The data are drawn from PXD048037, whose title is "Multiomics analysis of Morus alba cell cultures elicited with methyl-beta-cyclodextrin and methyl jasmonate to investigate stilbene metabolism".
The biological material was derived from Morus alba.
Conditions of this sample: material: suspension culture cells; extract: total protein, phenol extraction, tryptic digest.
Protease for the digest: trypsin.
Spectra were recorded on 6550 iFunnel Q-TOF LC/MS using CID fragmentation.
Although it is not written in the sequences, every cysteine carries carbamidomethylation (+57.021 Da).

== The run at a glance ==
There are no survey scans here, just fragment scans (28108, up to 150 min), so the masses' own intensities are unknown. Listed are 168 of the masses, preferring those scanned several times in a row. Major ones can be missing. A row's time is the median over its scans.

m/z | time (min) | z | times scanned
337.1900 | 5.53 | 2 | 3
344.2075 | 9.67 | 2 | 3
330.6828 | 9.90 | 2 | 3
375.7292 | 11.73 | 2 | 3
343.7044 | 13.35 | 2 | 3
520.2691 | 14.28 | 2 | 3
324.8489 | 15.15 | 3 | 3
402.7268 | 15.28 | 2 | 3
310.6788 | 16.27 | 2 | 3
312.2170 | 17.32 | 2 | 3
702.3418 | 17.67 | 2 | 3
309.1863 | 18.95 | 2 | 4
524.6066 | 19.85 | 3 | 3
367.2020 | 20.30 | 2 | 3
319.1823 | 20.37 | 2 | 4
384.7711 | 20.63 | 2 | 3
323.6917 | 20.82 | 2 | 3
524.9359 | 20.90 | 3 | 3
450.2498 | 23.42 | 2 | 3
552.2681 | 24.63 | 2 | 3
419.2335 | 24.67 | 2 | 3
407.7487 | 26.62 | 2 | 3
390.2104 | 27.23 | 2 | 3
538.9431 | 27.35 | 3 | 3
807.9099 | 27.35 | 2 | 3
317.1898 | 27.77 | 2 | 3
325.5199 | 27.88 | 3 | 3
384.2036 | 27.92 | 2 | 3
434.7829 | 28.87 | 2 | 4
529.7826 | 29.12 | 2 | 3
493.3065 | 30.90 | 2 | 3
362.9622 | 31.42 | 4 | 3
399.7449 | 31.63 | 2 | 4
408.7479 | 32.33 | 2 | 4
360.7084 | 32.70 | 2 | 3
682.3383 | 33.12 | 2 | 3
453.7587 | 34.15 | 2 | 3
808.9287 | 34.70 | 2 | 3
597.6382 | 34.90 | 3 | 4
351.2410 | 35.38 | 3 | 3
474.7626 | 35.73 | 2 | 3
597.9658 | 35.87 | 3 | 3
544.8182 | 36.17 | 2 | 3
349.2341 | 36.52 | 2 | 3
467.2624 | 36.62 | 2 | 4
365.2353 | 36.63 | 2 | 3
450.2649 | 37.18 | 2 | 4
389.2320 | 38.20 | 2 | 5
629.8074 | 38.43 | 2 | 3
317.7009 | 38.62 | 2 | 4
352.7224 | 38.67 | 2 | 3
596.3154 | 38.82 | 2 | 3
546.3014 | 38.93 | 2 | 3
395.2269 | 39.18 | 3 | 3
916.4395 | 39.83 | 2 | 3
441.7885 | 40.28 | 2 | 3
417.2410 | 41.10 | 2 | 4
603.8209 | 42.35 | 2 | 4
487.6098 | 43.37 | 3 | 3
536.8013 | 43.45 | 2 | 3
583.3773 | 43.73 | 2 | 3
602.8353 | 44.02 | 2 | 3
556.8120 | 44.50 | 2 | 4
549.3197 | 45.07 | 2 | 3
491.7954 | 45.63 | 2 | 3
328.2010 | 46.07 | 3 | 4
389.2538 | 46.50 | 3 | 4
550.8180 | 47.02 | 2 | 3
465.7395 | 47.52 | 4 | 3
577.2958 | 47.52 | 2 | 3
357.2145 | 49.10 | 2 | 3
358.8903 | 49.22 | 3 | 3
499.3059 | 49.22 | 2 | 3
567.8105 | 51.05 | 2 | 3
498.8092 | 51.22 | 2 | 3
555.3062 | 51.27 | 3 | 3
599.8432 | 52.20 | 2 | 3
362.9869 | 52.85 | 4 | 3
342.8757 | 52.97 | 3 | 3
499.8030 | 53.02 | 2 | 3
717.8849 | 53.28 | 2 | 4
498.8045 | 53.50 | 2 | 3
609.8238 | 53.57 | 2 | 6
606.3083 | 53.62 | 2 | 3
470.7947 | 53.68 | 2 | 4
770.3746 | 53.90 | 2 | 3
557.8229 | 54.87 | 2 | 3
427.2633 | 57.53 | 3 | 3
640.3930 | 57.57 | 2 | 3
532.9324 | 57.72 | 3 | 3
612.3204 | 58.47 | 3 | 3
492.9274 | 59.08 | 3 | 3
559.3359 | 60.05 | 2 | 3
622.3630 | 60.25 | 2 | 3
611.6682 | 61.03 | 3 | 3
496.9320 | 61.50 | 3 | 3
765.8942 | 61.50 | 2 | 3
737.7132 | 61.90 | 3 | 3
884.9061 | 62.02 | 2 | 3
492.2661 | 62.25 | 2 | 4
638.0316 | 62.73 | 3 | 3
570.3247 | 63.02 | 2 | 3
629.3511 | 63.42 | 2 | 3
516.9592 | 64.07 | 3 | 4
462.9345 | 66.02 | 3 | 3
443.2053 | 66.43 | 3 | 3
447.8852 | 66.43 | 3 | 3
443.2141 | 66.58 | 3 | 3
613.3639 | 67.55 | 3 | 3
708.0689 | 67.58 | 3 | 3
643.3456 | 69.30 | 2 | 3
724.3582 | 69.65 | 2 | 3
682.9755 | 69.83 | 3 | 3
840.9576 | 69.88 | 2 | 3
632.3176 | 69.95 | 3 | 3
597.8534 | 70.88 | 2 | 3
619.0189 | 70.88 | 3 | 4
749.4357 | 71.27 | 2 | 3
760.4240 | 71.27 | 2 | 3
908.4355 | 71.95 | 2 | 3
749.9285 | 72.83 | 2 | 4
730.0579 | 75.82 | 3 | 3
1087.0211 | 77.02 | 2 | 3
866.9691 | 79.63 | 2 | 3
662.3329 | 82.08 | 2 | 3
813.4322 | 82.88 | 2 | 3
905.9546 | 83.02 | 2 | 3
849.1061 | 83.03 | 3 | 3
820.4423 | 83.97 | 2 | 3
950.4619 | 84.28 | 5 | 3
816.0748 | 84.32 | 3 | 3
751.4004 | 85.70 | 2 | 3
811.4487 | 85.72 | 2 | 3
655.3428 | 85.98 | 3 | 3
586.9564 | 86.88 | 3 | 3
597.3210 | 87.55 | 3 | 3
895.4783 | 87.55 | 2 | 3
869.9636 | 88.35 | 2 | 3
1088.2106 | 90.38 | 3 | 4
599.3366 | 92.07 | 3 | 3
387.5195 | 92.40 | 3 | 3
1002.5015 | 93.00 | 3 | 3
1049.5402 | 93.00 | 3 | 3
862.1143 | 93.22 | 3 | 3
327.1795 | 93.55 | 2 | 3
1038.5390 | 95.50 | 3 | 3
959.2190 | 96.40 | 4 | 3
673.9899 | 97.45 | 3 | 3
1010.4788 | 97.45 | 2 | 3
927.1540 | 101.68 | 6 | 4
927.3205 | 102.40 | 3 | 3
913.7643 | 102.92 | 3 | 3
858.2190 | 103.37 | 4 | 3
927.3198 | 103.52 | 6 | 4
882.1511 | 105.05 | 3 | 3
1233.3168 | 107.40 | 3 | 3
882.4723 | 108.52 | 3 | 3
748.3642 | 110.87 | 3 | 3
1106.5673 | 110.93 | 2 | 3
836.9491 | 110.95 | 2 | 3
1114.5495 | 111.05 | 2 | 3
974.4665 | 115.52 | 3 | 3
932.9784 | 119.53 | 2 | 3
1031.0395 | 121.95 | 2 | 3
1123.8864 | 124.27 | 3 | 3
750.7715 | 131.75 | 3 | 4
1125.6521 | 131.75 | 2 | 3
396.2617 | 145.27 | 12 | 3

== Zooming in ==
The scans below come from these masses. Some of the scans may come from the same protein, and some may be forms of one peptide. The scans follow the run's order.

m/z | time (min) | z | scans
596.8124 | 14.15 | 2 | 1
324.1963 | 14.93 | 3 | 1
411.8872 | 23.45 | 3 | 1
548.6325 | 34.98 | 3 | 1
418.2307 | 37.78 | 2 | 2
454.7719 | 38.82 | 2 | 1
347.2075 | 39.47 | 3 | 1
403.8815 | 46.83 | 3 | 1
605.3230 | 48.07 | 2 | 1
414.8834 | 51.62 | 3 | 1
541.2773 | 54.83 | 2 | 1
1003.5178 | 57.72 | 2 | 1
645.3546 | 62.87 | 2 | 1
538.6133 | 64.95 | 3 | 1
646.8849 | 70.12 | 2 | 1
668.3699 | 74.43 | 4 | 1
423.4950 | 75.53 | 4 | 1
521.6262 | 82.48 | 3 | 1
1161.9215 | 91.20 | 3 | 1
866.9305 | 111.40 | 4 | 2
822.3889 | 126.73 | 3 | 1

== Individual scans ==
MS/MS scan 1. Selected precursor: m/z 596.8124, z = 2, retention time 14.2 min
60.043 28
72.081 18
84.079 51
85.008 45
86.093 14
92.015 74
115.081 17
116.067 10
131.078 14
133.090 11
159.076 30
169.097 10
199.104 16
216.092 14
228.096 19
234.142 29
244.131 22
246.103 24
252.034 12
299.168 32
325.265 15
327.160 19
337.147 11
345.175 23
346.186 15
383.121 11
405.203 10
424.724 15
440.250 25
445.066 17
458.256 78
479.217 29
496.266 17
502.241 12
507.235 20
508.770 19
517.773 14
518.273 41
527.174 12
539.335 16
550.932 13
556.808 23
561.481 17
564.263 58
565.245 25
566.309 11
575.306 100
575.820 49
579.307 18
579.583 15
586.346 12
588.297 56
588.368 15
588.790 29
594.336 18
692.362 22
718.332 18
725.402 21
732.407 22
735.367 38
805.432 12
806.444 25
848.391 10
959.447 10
Fragment assignments: 60.043 immonium S, 72.081 immonium V, 84.079 immonium K-NH3, 86.093 immonium L/I, 131.078 a2+, 159.076 b2+, 228.096 b3-H2O+, 234.142 y2+, 246.103 b3+, 327.160 b4-H2O+, 345.175 b4+, 424.724 y8++, 440.250 b5-H2O+, 458.256 b5+, 507.235 y5+, 508.770 y10-H2O++, 517.773 y10++, 564.263 y6+, 588.297 p-NH3++, 718.332 y7-NH3+, 725.402 b8-H2O+, 735.367 y7+
Sequences that fit:
1. TGSVIK(carb)GGTDSK (highly likely)

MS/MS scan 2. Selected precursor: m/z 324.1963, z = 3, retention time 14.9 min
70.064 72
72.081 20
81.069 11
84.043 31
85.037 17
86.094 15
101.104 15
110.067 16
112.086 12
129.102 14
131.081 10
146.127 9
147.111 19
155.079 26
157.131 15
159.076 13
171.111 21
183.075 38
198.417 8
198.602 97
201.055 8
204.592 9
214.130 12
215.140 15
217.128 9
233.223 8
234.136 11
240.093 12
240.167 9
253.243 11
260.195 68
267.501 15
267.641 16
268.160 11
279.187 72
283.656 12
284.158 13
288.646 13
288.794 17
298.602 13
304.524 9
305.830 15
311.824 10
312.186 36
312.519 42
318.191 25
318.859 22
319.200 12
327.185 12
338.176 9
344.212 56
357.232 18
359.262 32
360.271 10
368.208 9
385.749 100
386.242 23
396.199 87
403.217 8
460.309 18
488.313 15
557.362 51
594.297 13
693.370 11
Fragment assignments: 70.064 immonium P, 72.081 immonium V, 84.043 immonium E-H2O, 86.094 immonium L/I, 112.086 immonium R-NH3, 129.102 y1-H2O+, 147.111 y1+, 183.075 b2-H2O+, 198.602 b4-H2O++, 214.130 int GR, 240.093 b3-H2O+, 260.195 y2+, 279.187 y5++, 318.191 p-H2O+++, 357.232 y6++, 359.262 y3+, 385.749 y7++, 396.199 b4-H2O+, 460.309 y4+, 557.362 y5+, 594.297 b6-H2O+, 693.370 b7-H2O+
Sequences that fit:
1. EAGRPTVLK (almost certain)

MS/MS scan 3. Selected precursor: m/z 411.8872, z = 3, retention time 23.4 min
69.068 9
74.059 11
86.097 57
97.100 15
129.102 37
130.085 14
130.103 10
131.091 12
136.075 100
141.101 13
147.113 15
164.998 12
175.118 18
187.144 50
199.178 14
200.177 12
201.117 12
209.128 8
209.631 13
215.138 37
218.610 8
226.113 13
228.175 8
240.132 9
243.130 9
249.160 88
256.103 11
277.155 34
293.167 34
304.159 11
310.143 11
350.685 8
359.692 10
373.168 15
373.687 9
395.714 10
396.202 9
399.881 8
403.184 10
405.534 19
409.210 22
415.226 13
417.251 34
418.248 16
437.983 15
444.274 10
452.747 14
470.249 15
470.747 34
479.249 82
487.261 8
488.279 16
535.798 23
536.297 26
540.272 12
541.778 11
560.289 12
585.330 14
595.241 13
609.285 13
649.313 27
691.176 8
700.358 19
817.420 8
Fragment assignments: 86.097 immonium L/I, 136.075 immonium Y, 175.118 y1+, 209.128 y3++, 249.160 a2+, 277.155 b2+, 293.167 y5++, 304.159 y2+, 350.685 y6++, 373.168 int EKD, 373.687 b6++, 409.210 b7++, 417.251 y3+, 470.249 y8-H2O++, 470.747 y8-NH3++, 479.249 y8++, 488.279 y4+, 535.798 y9++, 536.297 y9++ isotope, 585.330 y5+, 649.313 b5+, 700.358 y6+, 817.420 b7+
Sequences that fit:
1. YIEKDPALER (almost certain)

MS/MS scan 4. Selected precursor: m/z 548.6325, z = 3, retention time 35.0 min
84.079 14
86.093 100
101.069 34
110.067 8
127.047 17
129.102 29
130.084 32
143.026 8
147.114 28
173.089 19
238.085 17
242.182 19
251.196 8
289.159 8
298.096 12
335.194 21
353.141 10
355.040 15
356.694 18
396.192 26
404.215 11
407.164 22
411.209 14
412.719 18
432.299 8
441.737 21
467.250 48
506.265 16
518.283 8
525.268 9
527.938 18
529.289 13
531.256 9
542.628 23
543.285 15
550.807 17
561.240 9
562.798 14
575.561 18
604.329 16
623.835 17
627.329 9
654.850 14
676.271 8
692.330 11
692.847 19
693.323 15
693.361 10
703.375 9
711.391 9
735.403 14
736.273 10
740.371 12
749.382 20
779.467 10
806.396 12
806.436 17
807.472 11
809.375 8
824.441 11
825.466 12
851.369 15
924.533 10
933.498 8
Fragment assignments: 86.093 immonium L/I, 129.102 y1-H2O+, 130.084 y1-NH3+, 147.114 y1+, 173.089 a2+, 396.192 b4-H2O+, 404.215 b8-NH3++, 467.250 y8++, 542.628 p-H2O+++, 562.798 b11++, 627.329 b12++, 692.330 y6+, 692.847 b13++, 693.361 b7-H2O+, 711.391 b7+, 740.371 b14-H2O++, 749.382 b14++, 806.436 b8-H2O+, 933.498 y8+
Sequences that fit:
1. EAGRPTVLKGDEMLK (highly likely)

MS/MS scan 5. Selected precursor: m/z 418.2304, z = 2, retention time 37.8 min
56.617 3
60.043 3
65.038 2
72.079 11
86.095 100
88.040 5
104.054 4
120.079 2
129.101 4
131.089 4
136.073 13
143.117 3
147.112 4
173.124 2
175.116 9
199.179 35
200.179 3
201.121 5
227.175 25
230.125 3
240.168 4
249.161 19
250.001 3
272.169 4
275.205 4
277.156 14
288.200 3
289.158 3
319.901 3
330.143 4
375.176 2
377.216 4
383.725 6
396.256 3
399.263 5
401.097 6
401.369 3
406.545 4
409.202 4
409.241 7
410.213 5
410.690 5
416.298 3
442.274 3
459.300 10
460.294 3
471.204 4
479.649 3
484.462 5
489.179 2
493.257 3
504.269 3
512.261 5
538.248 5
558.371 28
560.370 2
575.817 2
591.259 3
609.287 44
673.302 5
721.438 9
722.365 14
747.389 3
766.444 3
Fragment assignments: 86.095 immonium L/I, 120.079 immonium F, 129.101 y1-H2O+, 147.112 y1+, 199.179 a2+, 227.175 b2+, 409.202 y3+, 409.241 b4-H2O+, 538.248 y4+, 609.287 y5+, 722.365 y6+
Sequences that fit:
1. LLAEFDK (almost certain)

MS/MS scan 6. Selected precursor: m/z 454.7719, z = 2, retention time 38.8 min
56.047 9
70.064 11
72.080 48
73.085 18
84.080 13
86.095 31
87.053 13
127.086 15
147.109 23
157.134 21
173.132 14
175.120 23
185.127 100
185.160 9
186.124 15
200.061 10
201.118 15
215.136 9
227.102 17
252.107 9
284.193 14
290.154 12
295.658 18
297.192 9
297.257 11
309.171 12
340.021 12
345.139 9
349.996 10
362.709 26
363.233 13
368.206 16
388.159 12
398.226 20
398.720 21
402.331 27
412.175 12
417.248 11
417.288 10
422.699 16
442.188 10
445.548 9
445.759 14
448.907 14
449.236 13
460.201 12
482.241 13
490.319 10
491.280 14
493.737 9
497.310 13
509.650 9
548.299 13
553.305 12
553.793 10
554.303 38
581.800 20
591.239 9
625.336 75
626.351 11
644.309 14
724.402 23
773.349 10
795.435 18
Fragment assignments: 72.080 immonium V, 86.095 immonium L/I, 157.134 a2+, 175.120 y1+, 185.127 b2+, 284.193 b3+, 362.709 y6++, 398.226 y7++, 417.248 y3+, 445.759 p-H2O++, 554.303 y4+, 625.336 y5+, 724.402 y6+, 795.435 y7+
Sequences that fit:
1. LAVAHLER (almost certain)

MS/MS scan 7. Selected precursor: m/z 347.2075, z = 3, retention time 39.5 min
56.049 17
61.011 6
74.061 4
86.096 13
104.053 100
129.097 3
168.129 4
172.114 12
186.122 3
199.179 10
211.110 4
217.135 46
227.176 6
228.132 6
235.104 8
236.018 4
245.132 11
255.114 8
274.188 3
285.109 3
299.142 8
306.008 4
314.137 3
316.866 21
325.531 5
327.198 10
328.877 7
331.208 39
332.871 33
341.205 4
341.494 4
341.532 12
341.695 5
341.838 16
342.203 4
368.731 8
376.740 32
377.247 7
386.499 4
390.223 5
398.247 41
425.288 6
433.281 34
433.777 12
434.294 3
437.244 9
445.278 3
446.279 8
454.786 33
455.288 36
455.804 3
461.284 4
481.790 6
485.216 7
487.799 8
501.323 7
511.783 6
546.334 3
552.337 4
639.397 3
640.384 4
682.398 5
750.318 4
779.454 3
Fragment assignments: 86.096 immonium L/I, 104.053 immonium M, 217.135 a2+, 245.132 b2+, 341.205 p-H2O+++, 341.532 p-NH3+++, 398.247 y6++, 446.279 y7-NH3++, 454.786 y7++, 455.288 y7++ isotope, 682.398 y5+
Sequences that fit:
1. MLLNLHKK(carb) (more likely than not)
2. MLLNLHK(carb)K (less likely)
Localization is not certain.

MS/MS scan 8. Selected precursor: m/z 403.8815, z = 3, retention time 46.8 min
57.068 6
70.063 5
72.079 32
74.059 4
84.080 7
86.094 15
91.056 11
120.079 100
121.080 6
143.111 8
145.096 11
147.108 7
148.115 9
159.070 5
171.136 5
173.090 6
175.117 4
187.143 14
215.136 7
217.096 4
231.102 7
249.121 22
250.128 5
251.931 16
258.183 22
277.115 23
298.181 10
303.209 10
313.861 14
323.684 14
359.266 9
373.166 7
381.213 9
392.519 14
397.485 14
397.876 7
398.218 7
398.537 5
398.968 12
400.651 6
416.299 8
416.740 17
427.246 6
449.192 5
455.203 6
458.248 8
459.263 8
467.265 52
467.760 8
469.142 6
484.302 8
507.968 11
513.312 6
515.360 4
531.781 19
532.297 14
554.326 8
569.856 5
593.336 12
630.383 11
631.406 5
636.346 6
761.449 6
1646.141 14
Fragment assignments: 72.079 immonium V, 74.059 y1++, 84.080 immonium K-NH3, 86.094 immonium L/I, 120.079 immonium F, 121.080 immonium F isotope, 145.096 int TA-CO, 173.090 int TA, 249.121 a2+, 258.183 y4++, 277.115 b2+, 303.209 y2+, 381.213 y6++, 397.876 p-H2O+++, 416.299 y3+, 416.740 y7++, 449.192 b4+, 458.248 y8-H2O++, 467.265 y8++, 515.360 y4+, 531.781 y9++, 630.383 y5+, 761.449 y6+
Sequences that fit:
1. FETAMDVLRK (almost certain)

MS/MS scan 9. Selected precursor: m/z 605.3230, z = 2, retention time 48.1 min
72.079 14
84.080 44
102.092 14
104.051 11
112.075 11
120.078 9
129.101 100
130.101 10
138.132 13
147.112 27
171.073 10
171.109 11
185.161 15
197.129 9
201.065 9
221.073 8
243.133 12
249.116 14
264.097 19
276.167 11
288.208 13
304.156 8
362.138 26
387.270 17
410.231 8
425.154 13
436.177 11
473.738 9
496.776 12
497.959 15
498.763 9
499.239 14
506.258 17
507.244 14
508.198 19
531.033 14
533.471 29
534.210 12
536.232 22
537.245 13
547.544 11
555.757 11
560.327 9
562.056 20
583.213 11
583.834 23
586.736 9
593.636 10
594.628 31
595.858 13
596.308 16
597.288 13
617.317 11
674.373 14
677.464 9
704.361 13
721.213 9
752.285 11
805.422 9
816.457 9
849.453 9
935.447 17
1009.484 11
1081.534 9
Fragment assignments: 72.079 immonium V, 84.080 immonium K-NH3, 104.051 immonium M, 120.078 immonium F, 276.167 b2+, 288.208 y2+, 387.270 y3+, 506.258 b4+, 596.308 p-H2O++, 805.422 y7+, 1081.534 y9+
Sequences that fit:
1. KFETAMDVLR (highly likely)

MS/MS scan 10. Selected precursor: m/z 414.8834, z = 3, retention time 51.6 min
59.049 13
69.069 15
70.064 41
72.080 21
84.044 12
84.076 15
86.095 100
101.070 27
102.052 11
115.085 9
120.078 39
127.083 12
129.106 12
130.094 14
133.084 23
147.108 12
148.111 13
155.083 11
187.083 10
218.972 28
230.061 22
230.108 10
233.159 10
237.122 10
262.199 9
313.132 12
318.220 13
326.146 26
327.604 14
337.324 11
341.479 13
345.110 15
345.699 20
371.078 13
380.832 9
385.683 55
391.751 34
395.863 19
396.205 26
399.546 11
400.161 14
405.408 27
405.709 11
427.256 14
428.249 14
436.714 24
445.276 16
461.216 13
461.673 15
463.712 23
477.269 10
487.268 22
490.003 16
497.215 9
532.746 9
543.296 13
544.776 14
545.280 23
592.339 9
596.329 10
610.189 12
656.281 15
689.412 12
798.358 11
Fragment assignments: 70.064 immonium P, 84.044 immonium Q-NH3, 86.095 immonium L/I, 101.070 immonium Q, 120.078 immonium F, 155.083 b2+, 326.146 b6++, 400.161 int DHF, 428.249 y4-NH3+, 445.276 y4+, 463.712 b8++, 487.268 y8++, 497.215 int PDHF, 543.296 int PFQGL, 544.776 y9++, 592.339 y5+, 689.412 y6+, 798.358 b7+
Sequences that fit:
1. GPDHFPFQGLK (highly likely)
2. GPDHFPFQGIK (less likely)
These differ only by I and L, which have the same mass.

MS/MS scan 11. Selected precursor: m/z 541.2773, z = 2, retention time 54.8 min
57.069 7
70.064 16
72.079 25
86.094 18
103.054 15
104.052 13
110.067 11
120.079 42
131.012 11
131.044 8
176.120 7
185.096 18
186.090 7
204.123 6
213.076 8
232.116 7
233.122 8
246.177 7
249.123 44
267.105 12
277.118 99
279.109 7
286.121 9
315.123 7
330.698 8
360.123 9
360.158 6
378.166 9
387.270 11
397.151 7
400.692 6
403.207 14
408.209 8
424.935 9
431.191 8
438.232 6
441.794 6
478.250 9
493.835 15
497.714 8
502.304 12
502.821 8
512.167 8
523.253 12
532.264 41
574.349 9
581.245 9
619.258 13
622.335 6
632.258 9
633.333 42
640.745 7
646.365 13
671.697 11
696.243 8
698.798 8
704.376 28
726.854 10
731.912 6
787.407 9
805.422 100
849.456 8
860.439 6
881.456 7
Compared with scan 8, the neutral mass is about 128.08 Da lighter. Recurring here: that scan's b2+. Shifted by that mass: that scan's y4+ to 387.270 (y3+ here), y5+ to 502.304 (y4+ here).
Fragment assignments: 72.079 immonium V, 86.094 immonium L/I, 104.052 immonium M, 120.079 immonium F, 249.123 a2+, 277.118 b2+, 360.158 b3-H2O+, 378.166 b3+, 387.270 y3+, 431.191 b4-H2O+, 502.304 y4+, 532.264 p-H2O++, 633.333 y5+, 704.376 y6+, 787.407 y7-H2O+, 805.422 y7+
Sequences that fit:
1. FETAMDVLR (highly likely)

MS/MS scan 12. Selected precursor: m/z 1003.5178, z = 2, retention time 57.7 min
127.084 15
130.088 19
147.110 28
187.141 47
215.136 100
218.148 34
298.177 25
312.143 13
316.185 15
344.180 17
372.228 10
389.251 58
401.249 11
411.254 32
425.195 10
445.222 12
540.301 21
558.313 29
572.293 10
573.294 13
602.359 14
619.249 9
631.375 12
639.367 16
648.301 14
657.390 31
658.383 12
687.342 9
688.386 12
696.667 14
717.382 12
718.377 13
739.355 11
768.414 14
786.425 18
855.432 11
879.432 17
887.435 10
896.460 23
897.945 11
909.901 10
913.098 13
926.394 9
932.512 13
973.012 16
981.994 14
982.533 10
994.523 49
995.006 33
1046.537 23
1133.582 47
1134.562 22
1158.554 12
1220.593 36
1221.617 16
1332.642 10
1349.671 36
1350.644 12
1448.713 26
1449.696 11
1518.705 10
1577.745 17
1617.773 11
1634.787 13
Fragment assignments: no assignments
Sequences that fit: no reliable match

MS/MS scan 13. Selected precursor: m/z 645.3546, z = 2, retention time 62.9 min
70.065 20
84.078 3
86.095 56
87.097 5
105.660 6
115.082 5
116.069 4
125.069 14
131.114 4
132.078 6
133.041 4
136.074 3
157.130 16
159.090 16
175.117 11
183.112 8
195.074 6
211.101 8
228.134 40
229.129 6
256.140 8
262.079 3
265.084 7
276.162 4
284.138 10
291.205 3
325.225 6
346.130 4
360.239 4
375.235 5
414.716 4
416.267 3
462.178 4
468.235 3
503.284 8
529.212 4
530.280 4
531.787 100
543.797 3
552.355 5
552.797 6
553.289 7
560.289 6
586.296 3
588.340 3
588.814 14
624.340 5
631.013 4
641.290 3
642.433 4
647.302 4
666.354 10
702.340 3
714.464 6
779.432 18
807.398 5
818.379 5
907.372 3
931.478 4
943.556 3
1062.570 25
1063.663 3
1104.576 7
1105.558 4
Fragment assignments: 70.065 immonium P, 86.095 immonium L/I, 87.097 immonium L/I isotope, 136.074 immonium Y, 159.090 immonium W, 175.117 y1+, 228.134 b2+, 276.162 y2+, 284.138 int PW, 375.235 y3+, 503.284 y4+, 531.787 y8++, 588.814 y9++, 624.340 b5+, 666.354 y5+, 779.432 y6+, 1062.570 y8+
Sequences that fit:
1. INPWIYQVTR (almost certain)

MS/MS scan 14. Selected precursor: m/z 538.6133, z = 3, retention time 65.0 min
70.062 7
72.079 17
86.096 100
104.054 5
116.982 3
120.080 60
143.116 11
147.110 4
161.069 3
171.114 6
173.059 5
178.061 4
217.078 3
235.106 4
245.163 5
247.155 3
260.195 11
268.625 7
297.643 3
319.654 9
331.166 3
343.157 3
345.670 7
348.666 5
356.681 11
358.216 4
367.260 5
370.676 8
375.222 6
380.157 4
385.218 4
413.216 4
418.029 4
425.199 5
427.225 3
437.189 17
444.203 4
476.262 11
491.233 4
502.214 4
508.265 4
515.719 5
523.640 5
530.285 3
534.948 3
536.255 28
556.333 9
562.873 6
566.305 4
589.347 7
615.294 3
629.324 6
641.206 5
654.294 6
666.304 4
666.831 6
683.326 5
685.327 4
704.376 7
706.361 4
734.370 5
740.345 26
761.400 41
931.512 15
Fragment assignments: 72.079 immonium V, 86.096 immonium L/I, 120.080 immonium F, 143.116 int GI-CO, 147.110 y1+, 171.114 int GI, 260.195 y2+, 343.157 int GIGD, 370.676 b7++, 375.222 y3+, 427.225 b8++, 437.189 b4+, 476.262 y4+, 536.255 b5+, 589.347 y5+, 666.304 b6-NH3+, 683.326 b6+, 704.376 y6+, 734.370 b14++, 740.345 b7+, 761.400 y7+, 931.512 y9+
Sequences that fit:
1. GHQNVFGIGDITDIK (almost certain)

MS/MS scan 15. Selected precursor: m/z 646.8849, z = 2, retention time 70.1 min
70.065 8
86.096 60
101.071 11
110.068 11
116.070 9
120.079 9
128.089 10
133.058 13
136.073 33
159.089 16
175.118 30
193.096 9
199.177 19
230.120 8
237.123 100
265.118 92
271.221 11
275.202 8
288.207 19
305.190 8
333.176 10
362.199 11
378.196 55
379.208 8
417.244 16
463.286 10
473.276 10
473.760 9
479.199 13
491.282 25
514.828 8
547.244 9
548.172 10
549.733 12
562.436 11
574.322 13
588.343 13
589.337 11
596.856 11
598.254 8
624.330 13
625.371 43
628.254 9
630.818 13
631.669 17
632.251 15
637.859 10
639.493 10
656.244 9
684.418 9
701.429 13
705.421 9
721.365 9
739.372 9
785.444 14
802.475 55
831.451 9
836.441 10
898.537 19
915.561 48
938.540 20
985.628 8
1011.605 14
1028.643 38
Fragment assignments: 86.096 immonium L/I, 175.118 y1+, 237.123 a2+, 265.118 b2+, 288.207 y2+, 378.196 b3+, 417.244 y3+, 463.286 a4+, 473.276 b4-H2O+, 491.282 b4+, 514.828 y8++, 574.322 b5-H2O+, 588.343 y4+, 701.429 y5+, 705.421 b6+, 785.444 y6-NH3+, 802.475 y6+, 898.537 y7-NH3+, 915.561 y7+, 1011.605 y8-NH3+, 1028.643 y8+
Sequences that fit:
1. TYLLTLK(carb)EIR (highly likely)

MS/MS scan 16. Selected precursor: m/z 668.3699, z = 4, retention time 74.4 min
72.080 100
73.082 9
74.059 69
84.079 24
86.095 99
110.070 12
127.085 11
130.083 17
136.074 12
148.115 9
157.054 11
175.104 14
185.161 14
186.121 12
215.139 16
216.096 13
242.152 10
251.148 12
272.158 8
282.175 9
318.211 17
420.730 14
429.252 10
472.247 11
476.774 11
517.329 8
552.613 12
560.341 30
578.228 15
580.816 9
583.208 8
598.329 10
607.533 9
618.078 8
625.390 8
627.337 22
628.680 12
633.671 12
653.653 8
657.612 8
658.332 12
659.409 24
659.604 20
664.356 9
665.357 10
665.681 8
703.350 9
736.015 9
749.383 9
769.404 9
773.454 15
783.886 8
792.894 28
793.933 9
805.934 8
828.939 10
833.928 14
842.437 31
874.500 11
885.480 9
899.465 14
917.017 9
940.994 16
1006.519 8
Fragment assignments: 72.080 immonium V, 73.082 immonium V isotope, 74.059 immonium T, 86.095 immonium L/I, 110.070 immonium H, 136.074 immonium Y, 215.139 int LT, 216.096 int TN, 251.148 int HL, 272.158 y4-NH3++, 318.211 y2+, 420.730 b7++, 560.341 y4+, 598.329 b5+, 659.409 y5+, 749.383 b13++, 773.454 y6+, 783.886 b14-H2O++, 792.894 b14++, 833.928 b15-NH3++, 842.437 b15++, 874.500 y7+, 940.994 b17-NH3++, 1006.519 b18++
Sequences that fit:
1. LAHLYEIGEDKDLSVLTNVELKK(carb) (about even)
2. LAHLYEIGEDKDLSVLTNVELK(carb)K (less likely)
Localization is not certain.

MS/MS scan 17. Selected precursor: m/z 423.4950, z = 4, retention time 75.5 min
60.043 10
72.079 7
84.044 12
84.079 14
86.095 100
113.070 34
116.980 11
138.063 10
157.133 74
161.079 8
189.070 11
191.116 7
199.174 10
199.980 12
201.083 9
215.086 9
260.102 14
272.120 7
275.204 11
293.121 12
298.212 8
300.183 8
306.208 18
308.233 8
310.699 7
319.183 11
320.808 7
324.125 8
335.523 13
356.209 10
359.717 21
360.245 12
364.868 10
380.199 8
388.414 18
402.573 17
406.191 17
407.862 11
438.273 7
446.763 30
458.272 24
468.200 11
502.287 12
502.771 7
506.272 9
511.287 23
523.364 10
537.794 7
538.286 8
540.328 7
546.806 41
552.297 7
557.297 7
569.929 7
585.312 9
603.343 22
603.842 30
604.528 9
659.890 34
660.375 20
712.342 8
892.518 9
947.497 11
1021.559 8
Fragment assignments: 84.044 immonium E-H2O, 84.079 immonium K-NH3, 86.095 immonium L/I, 189.070 b2+, 260.102 b3+, 275.204 y2+, 298.212 int ALL, 364.868 y9+++, 402.573 y10+++, 446.763 y7++, 502.287 y8-H2O++, 502.771 y8-NH3++, 511.287 y8++, 537.794 y9-H2O++, 538.286 y9-NH3++, 546.806 y9++, 603.343 y10++, 603.842 y10++ isotope, 659.890 y11++, 892.518 y7+, 1021.559 y8+
Sequences that fit:
1. GMALLLAEFDKINKK (almost certain)

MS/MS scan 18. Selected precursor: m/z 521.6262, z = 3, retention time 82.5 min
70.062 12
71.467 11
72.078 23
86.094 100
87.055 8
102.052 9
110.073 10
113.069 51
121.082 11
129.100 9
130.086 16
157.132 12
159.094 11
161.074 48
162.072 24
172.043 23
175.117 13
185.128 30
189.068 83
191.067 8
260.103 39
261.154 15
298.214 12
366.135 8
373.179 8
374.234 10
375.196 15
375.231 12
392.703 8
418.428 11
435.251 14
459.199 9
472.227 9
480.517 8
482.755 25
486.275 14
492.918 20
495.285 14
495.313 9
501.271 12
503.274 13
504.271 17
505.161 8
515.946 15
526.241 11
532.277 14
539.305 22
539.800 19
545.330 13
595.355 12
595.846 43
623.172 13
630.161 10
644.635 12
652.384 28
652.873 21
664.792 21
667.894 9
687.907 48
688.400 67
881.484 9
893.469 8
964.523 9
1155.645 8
Relative to scan 17, the neutral mass is about 128.09 Da lighter. Recurring here: scan 17's b2+ and b3+. Shifted by that mass, divided by the ion's charge: scan 17's y8+ to 893.469 (y7+ here), y9++ to 482.755 (y8++ here), y10++ to 539.305 (y9++ here), y11++ to 595.846 (y10++ here).
Fragment assignments: 86.094 immonium L/I, 87.055 immonium N, 130.086 y1-NH3+, 157.132 int AL-CO, 161.074 a2+, 185.128 int AL, 189.068 b2+, 260.103 b3+, 261.154 y2+, 298.214 int ALL, 374.234 y3+, 482.755 y8++, 486.275 b5+, 515.946 p-NH3+++, 539.305 y9++, 595.846 y10++, 652.384 y11++, 687.907 y12++, 893.469 y7+, 964.523 y8+
Sequences that fit:
1. GMALLLAEFDKINK (almost certain)

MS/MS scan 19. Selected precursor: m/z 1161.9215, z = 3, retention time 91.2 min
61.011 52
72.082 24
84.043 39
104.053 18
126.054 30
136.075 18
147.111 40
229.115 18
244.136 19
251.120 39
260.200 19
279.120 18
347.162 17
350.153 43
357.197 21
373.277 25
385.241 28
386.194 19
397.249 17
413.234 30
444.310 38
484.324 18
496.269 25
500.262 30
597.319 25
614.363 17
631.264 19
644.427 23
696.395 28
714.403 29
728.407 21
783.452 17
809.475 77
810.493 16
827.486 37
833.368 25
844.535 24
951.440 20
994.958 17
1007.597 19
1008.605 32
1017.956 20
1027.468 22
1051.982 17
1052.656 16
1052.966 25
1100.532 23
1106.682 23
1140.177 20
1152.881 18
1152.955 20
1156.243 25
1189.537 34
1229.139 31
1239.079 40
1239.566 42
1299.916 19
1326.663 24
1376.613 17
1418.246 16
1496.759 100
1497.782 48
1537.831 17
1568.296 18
Fragment assignments: 72.082 immonium V, 84.043 immonium E-H2O, 104.053 immonium M, 136.075 immonium Y, 147.111 y1+, 251.120 a2+, 260.200 y2+, 279.120 b2+, 350.153 b3+, 373.277 y3+, 385.241 int SLAL, 444.310 y4+, 631.264 b8-H2O+, 644.427 y6+, 844.535 y8+, 1007.597 y9+, 1027.468 b12+, 1051.982 b23-H2O++, 1106.682 y10+, 1156.243 p-NH3+++, 1189.537 b25++, 1229.139 y23++, 1239.079 b26++, 1418.246 y27++, 1537.831 y14+
Sequences that fit:
1. MFAGAGGGALGHPPPDSPTLDSSEQVYISSLALLK (highly likely)

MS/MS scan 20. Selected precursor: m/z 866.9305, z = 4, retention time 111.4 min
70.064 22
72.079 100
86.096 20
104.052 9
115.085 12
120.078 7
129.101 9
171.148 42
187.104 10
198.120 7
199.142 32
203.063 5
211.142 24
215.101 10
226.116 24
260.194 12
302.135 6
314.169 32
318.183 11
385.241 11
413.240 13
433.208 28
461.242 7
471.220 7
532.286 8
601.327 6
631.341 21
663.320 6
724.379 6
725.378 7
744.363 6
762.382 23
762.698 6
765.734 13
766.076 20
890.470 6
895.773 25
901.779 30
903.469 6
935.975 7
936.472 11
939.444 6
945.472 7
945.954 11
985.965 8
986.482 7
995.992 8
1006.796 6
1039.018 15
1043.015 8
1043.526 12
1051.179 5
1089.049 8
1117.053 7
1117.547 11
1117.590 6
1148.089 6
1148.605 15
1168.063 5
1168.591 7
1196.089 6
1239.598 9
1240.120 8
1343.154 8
Fragment assignments: 70.064 immonium P, 72.079 immonium V, 86.096 immonium L/I, 104.052 immonium M, 129.101 y1-H2O+, 171.148 a2+, 199.142 b2+, 215.101 int VD, 226.116 int PQ, 260.194 y2+, 314.169 b3+, 385.241 a4+, 413.240 b4+, 433.208 int DVFA, 471.220 int PQSGT, 601.327 y5-H2O+, 631.341 b6+, 744.363 b7-H2O+, 762.382 b7+, 901.779 y25+++, 945.472 y26+++, 945.954 y16++, 986.482 y17-H2O++, 1039.018 y18++, 1051.179 y29+++, 1117.053 y20++, 1117.547 y20++ isotope, 1196.089 y22++, 1239.598 y23++, 1343.154 y25-H2O++
Sequences that fit:
1. VVDVFAMPQSGTGVSVEAVDHVFQTNMLDMLK (highly likely)

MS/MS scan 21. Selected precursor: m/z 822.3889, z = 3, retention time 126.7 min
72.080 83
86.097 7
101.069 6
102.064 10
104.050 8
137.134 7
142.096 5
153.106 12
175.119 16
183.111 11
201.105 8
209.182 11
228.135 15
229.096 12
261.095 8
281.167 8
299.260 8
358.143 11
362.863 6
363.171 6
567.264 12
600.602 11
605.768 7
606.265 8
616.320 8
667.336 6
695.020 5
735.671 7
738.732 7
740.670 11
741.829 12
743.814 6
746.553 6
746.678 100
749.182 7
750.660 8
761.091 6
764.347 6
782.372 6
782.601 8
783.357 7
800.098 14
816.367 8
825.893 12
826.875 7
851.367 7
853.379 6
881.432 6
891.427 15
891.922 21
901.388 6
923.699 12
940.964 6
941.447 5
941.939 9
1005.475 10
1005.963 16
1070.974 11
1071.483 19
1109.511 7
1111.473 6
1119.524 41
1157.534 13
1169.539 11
Fragment assignments: 72.080 immonium V, 86.097 immonium L/I, 101.069 a2+, 175.119 y1+, 228.135 b3+, 358.143 int PME, 567.264 b6-H2O+, 667.336 y5+, 746.678 y19+++, 764.347 y6-H2O+, 782.372 y6+, 825.893 y14++, 881.432 y7+, 891.427 y15++, 891.922 y15++ isotope, 940.964 y16++, 1005.475 y17++, 1070.974 y18++, 1071.483 y18++ isotope, 1119.524 y19++
Sequences that fit:
1. AGVPMEVMGLMLGEFVDEYTVR with a sodium ion in place of a proton (+21.982 Da) (unlocalised) (about even)

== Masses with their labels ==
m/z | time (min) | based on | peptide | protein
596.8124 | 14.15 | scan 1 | TGSVIK(carb)GGTDSK | PLAT domain-containing protein (W9RJ27)
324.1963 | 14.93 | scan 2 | EAGRPTVLK | ATP synthase 24 kDa subunit (W9QC63)
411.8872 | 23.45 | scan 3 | YIEKDPALER | Chaperone protein (W9QX74)
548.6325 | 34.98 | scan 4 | EAGRPTVLKGDEMLK | ATP synthase 24 kDa subunit (W9QC63)
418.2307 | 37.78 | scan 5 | LLAEFDK | ATP synthase 24 kDa subunit (W9QC63)
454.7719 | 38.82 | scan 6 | LAVAHLER | T-complex protein 1 subunit epsilon (W9RKH7)
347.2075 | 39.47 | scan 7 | MLLNLHKK(carb) (uncertain) | 26S proteasome non-ATPase regulatory subunit 14 (W9R085), if the peptide is right
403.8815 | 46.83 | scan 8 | FETAMDVLRK | ATP synthase 24 kDa subunit (W9QC63)
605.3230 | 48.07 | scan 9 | KFETAMDVLR | ATP synthase 24 kDa subunit (W9QC63)
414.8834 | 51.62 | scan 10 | GPDHFPFQGLK | NADP-dependent glyceraldehyde-3-phosphate dehydrogenase (W9R5Q7)
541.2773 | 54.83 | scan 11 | FETAMDVLR | ATP synthase 24 kDa subunit (W9QC63)
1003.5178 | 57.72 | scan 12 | unassigned | -
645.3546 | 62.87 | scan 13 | INPWIYQVTR | Lysosomal alpha-mannosidase (W9R0K3)
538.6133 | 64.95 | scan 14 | GHQNVFGIGDITDIK | Apoptosis-inducing factor-A-like protein (W9QTD4)
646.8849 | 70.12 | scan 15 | TYLLTLK(carb)EIR | ATP synthase 24 kDa subunit (W9QC63)
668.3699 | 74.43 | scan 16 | LAHLYEIGEDKDLSVLTNVELKK(carb) (site uncertain) | Lysosomal alpha-mannosidase (W9R0K3)
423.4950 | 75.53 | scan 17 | GMALLLAEFDKINKK | ATP synthase 24 kDa subunit (W9QC63)
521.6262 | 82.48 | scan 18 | GMALLLAEFDKINK | ATP synthase 24 kDa subunit (W9QC63)
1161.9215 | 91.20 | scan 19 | MFAGAGGGALGHPPPDSPTLDSSEQVYISSLALLK | 26S proteasome non-ATPase regulatory subunit 14 (W9R085)
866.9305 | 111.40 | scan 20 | VVDVFAMPQSGTGVSVEAVDHVFQTNMLDMLK | 26S proteasome non-ATPase regulatory subunit 14 (W9R085)
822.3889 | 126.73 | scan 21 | AGVPMEVMGLMLGEFVDEYTVR + a sodium ion in place of a proton (+21.982 Da) (site open) (only a guess) | 26S proteasome non-ATPase regulatory subunit 14 (W9R085), if the peptide is right

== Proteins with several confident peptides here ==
- Scans 2, 4, 5, 8, 9, 11, 15, 17 and 18: 9 peptides of ATP synthase 24 kDa subunit (L484_005188, W9QC63, Morus notabilis). These scans cover residues 137-151, 160-170, 222-231 and 268-282 of its 343 residues.
- Scans 13 and 16: 2 peptides of Lysosomal alpha-mannosidase (L484_008686, W9R0K3, Morus notabilis). These scans cover residues 570-579 and 800-822 of its 901 residues.
- Scans 19 and 20: 2 peptides of 26S proteasome non-ATPase regulatory subunit 14 (L484_003377, W9R085, Morus notabilis). These scans cover residues 7-41 and 70-101 of its 310 residues. Scans 7 and 21 may belong here too.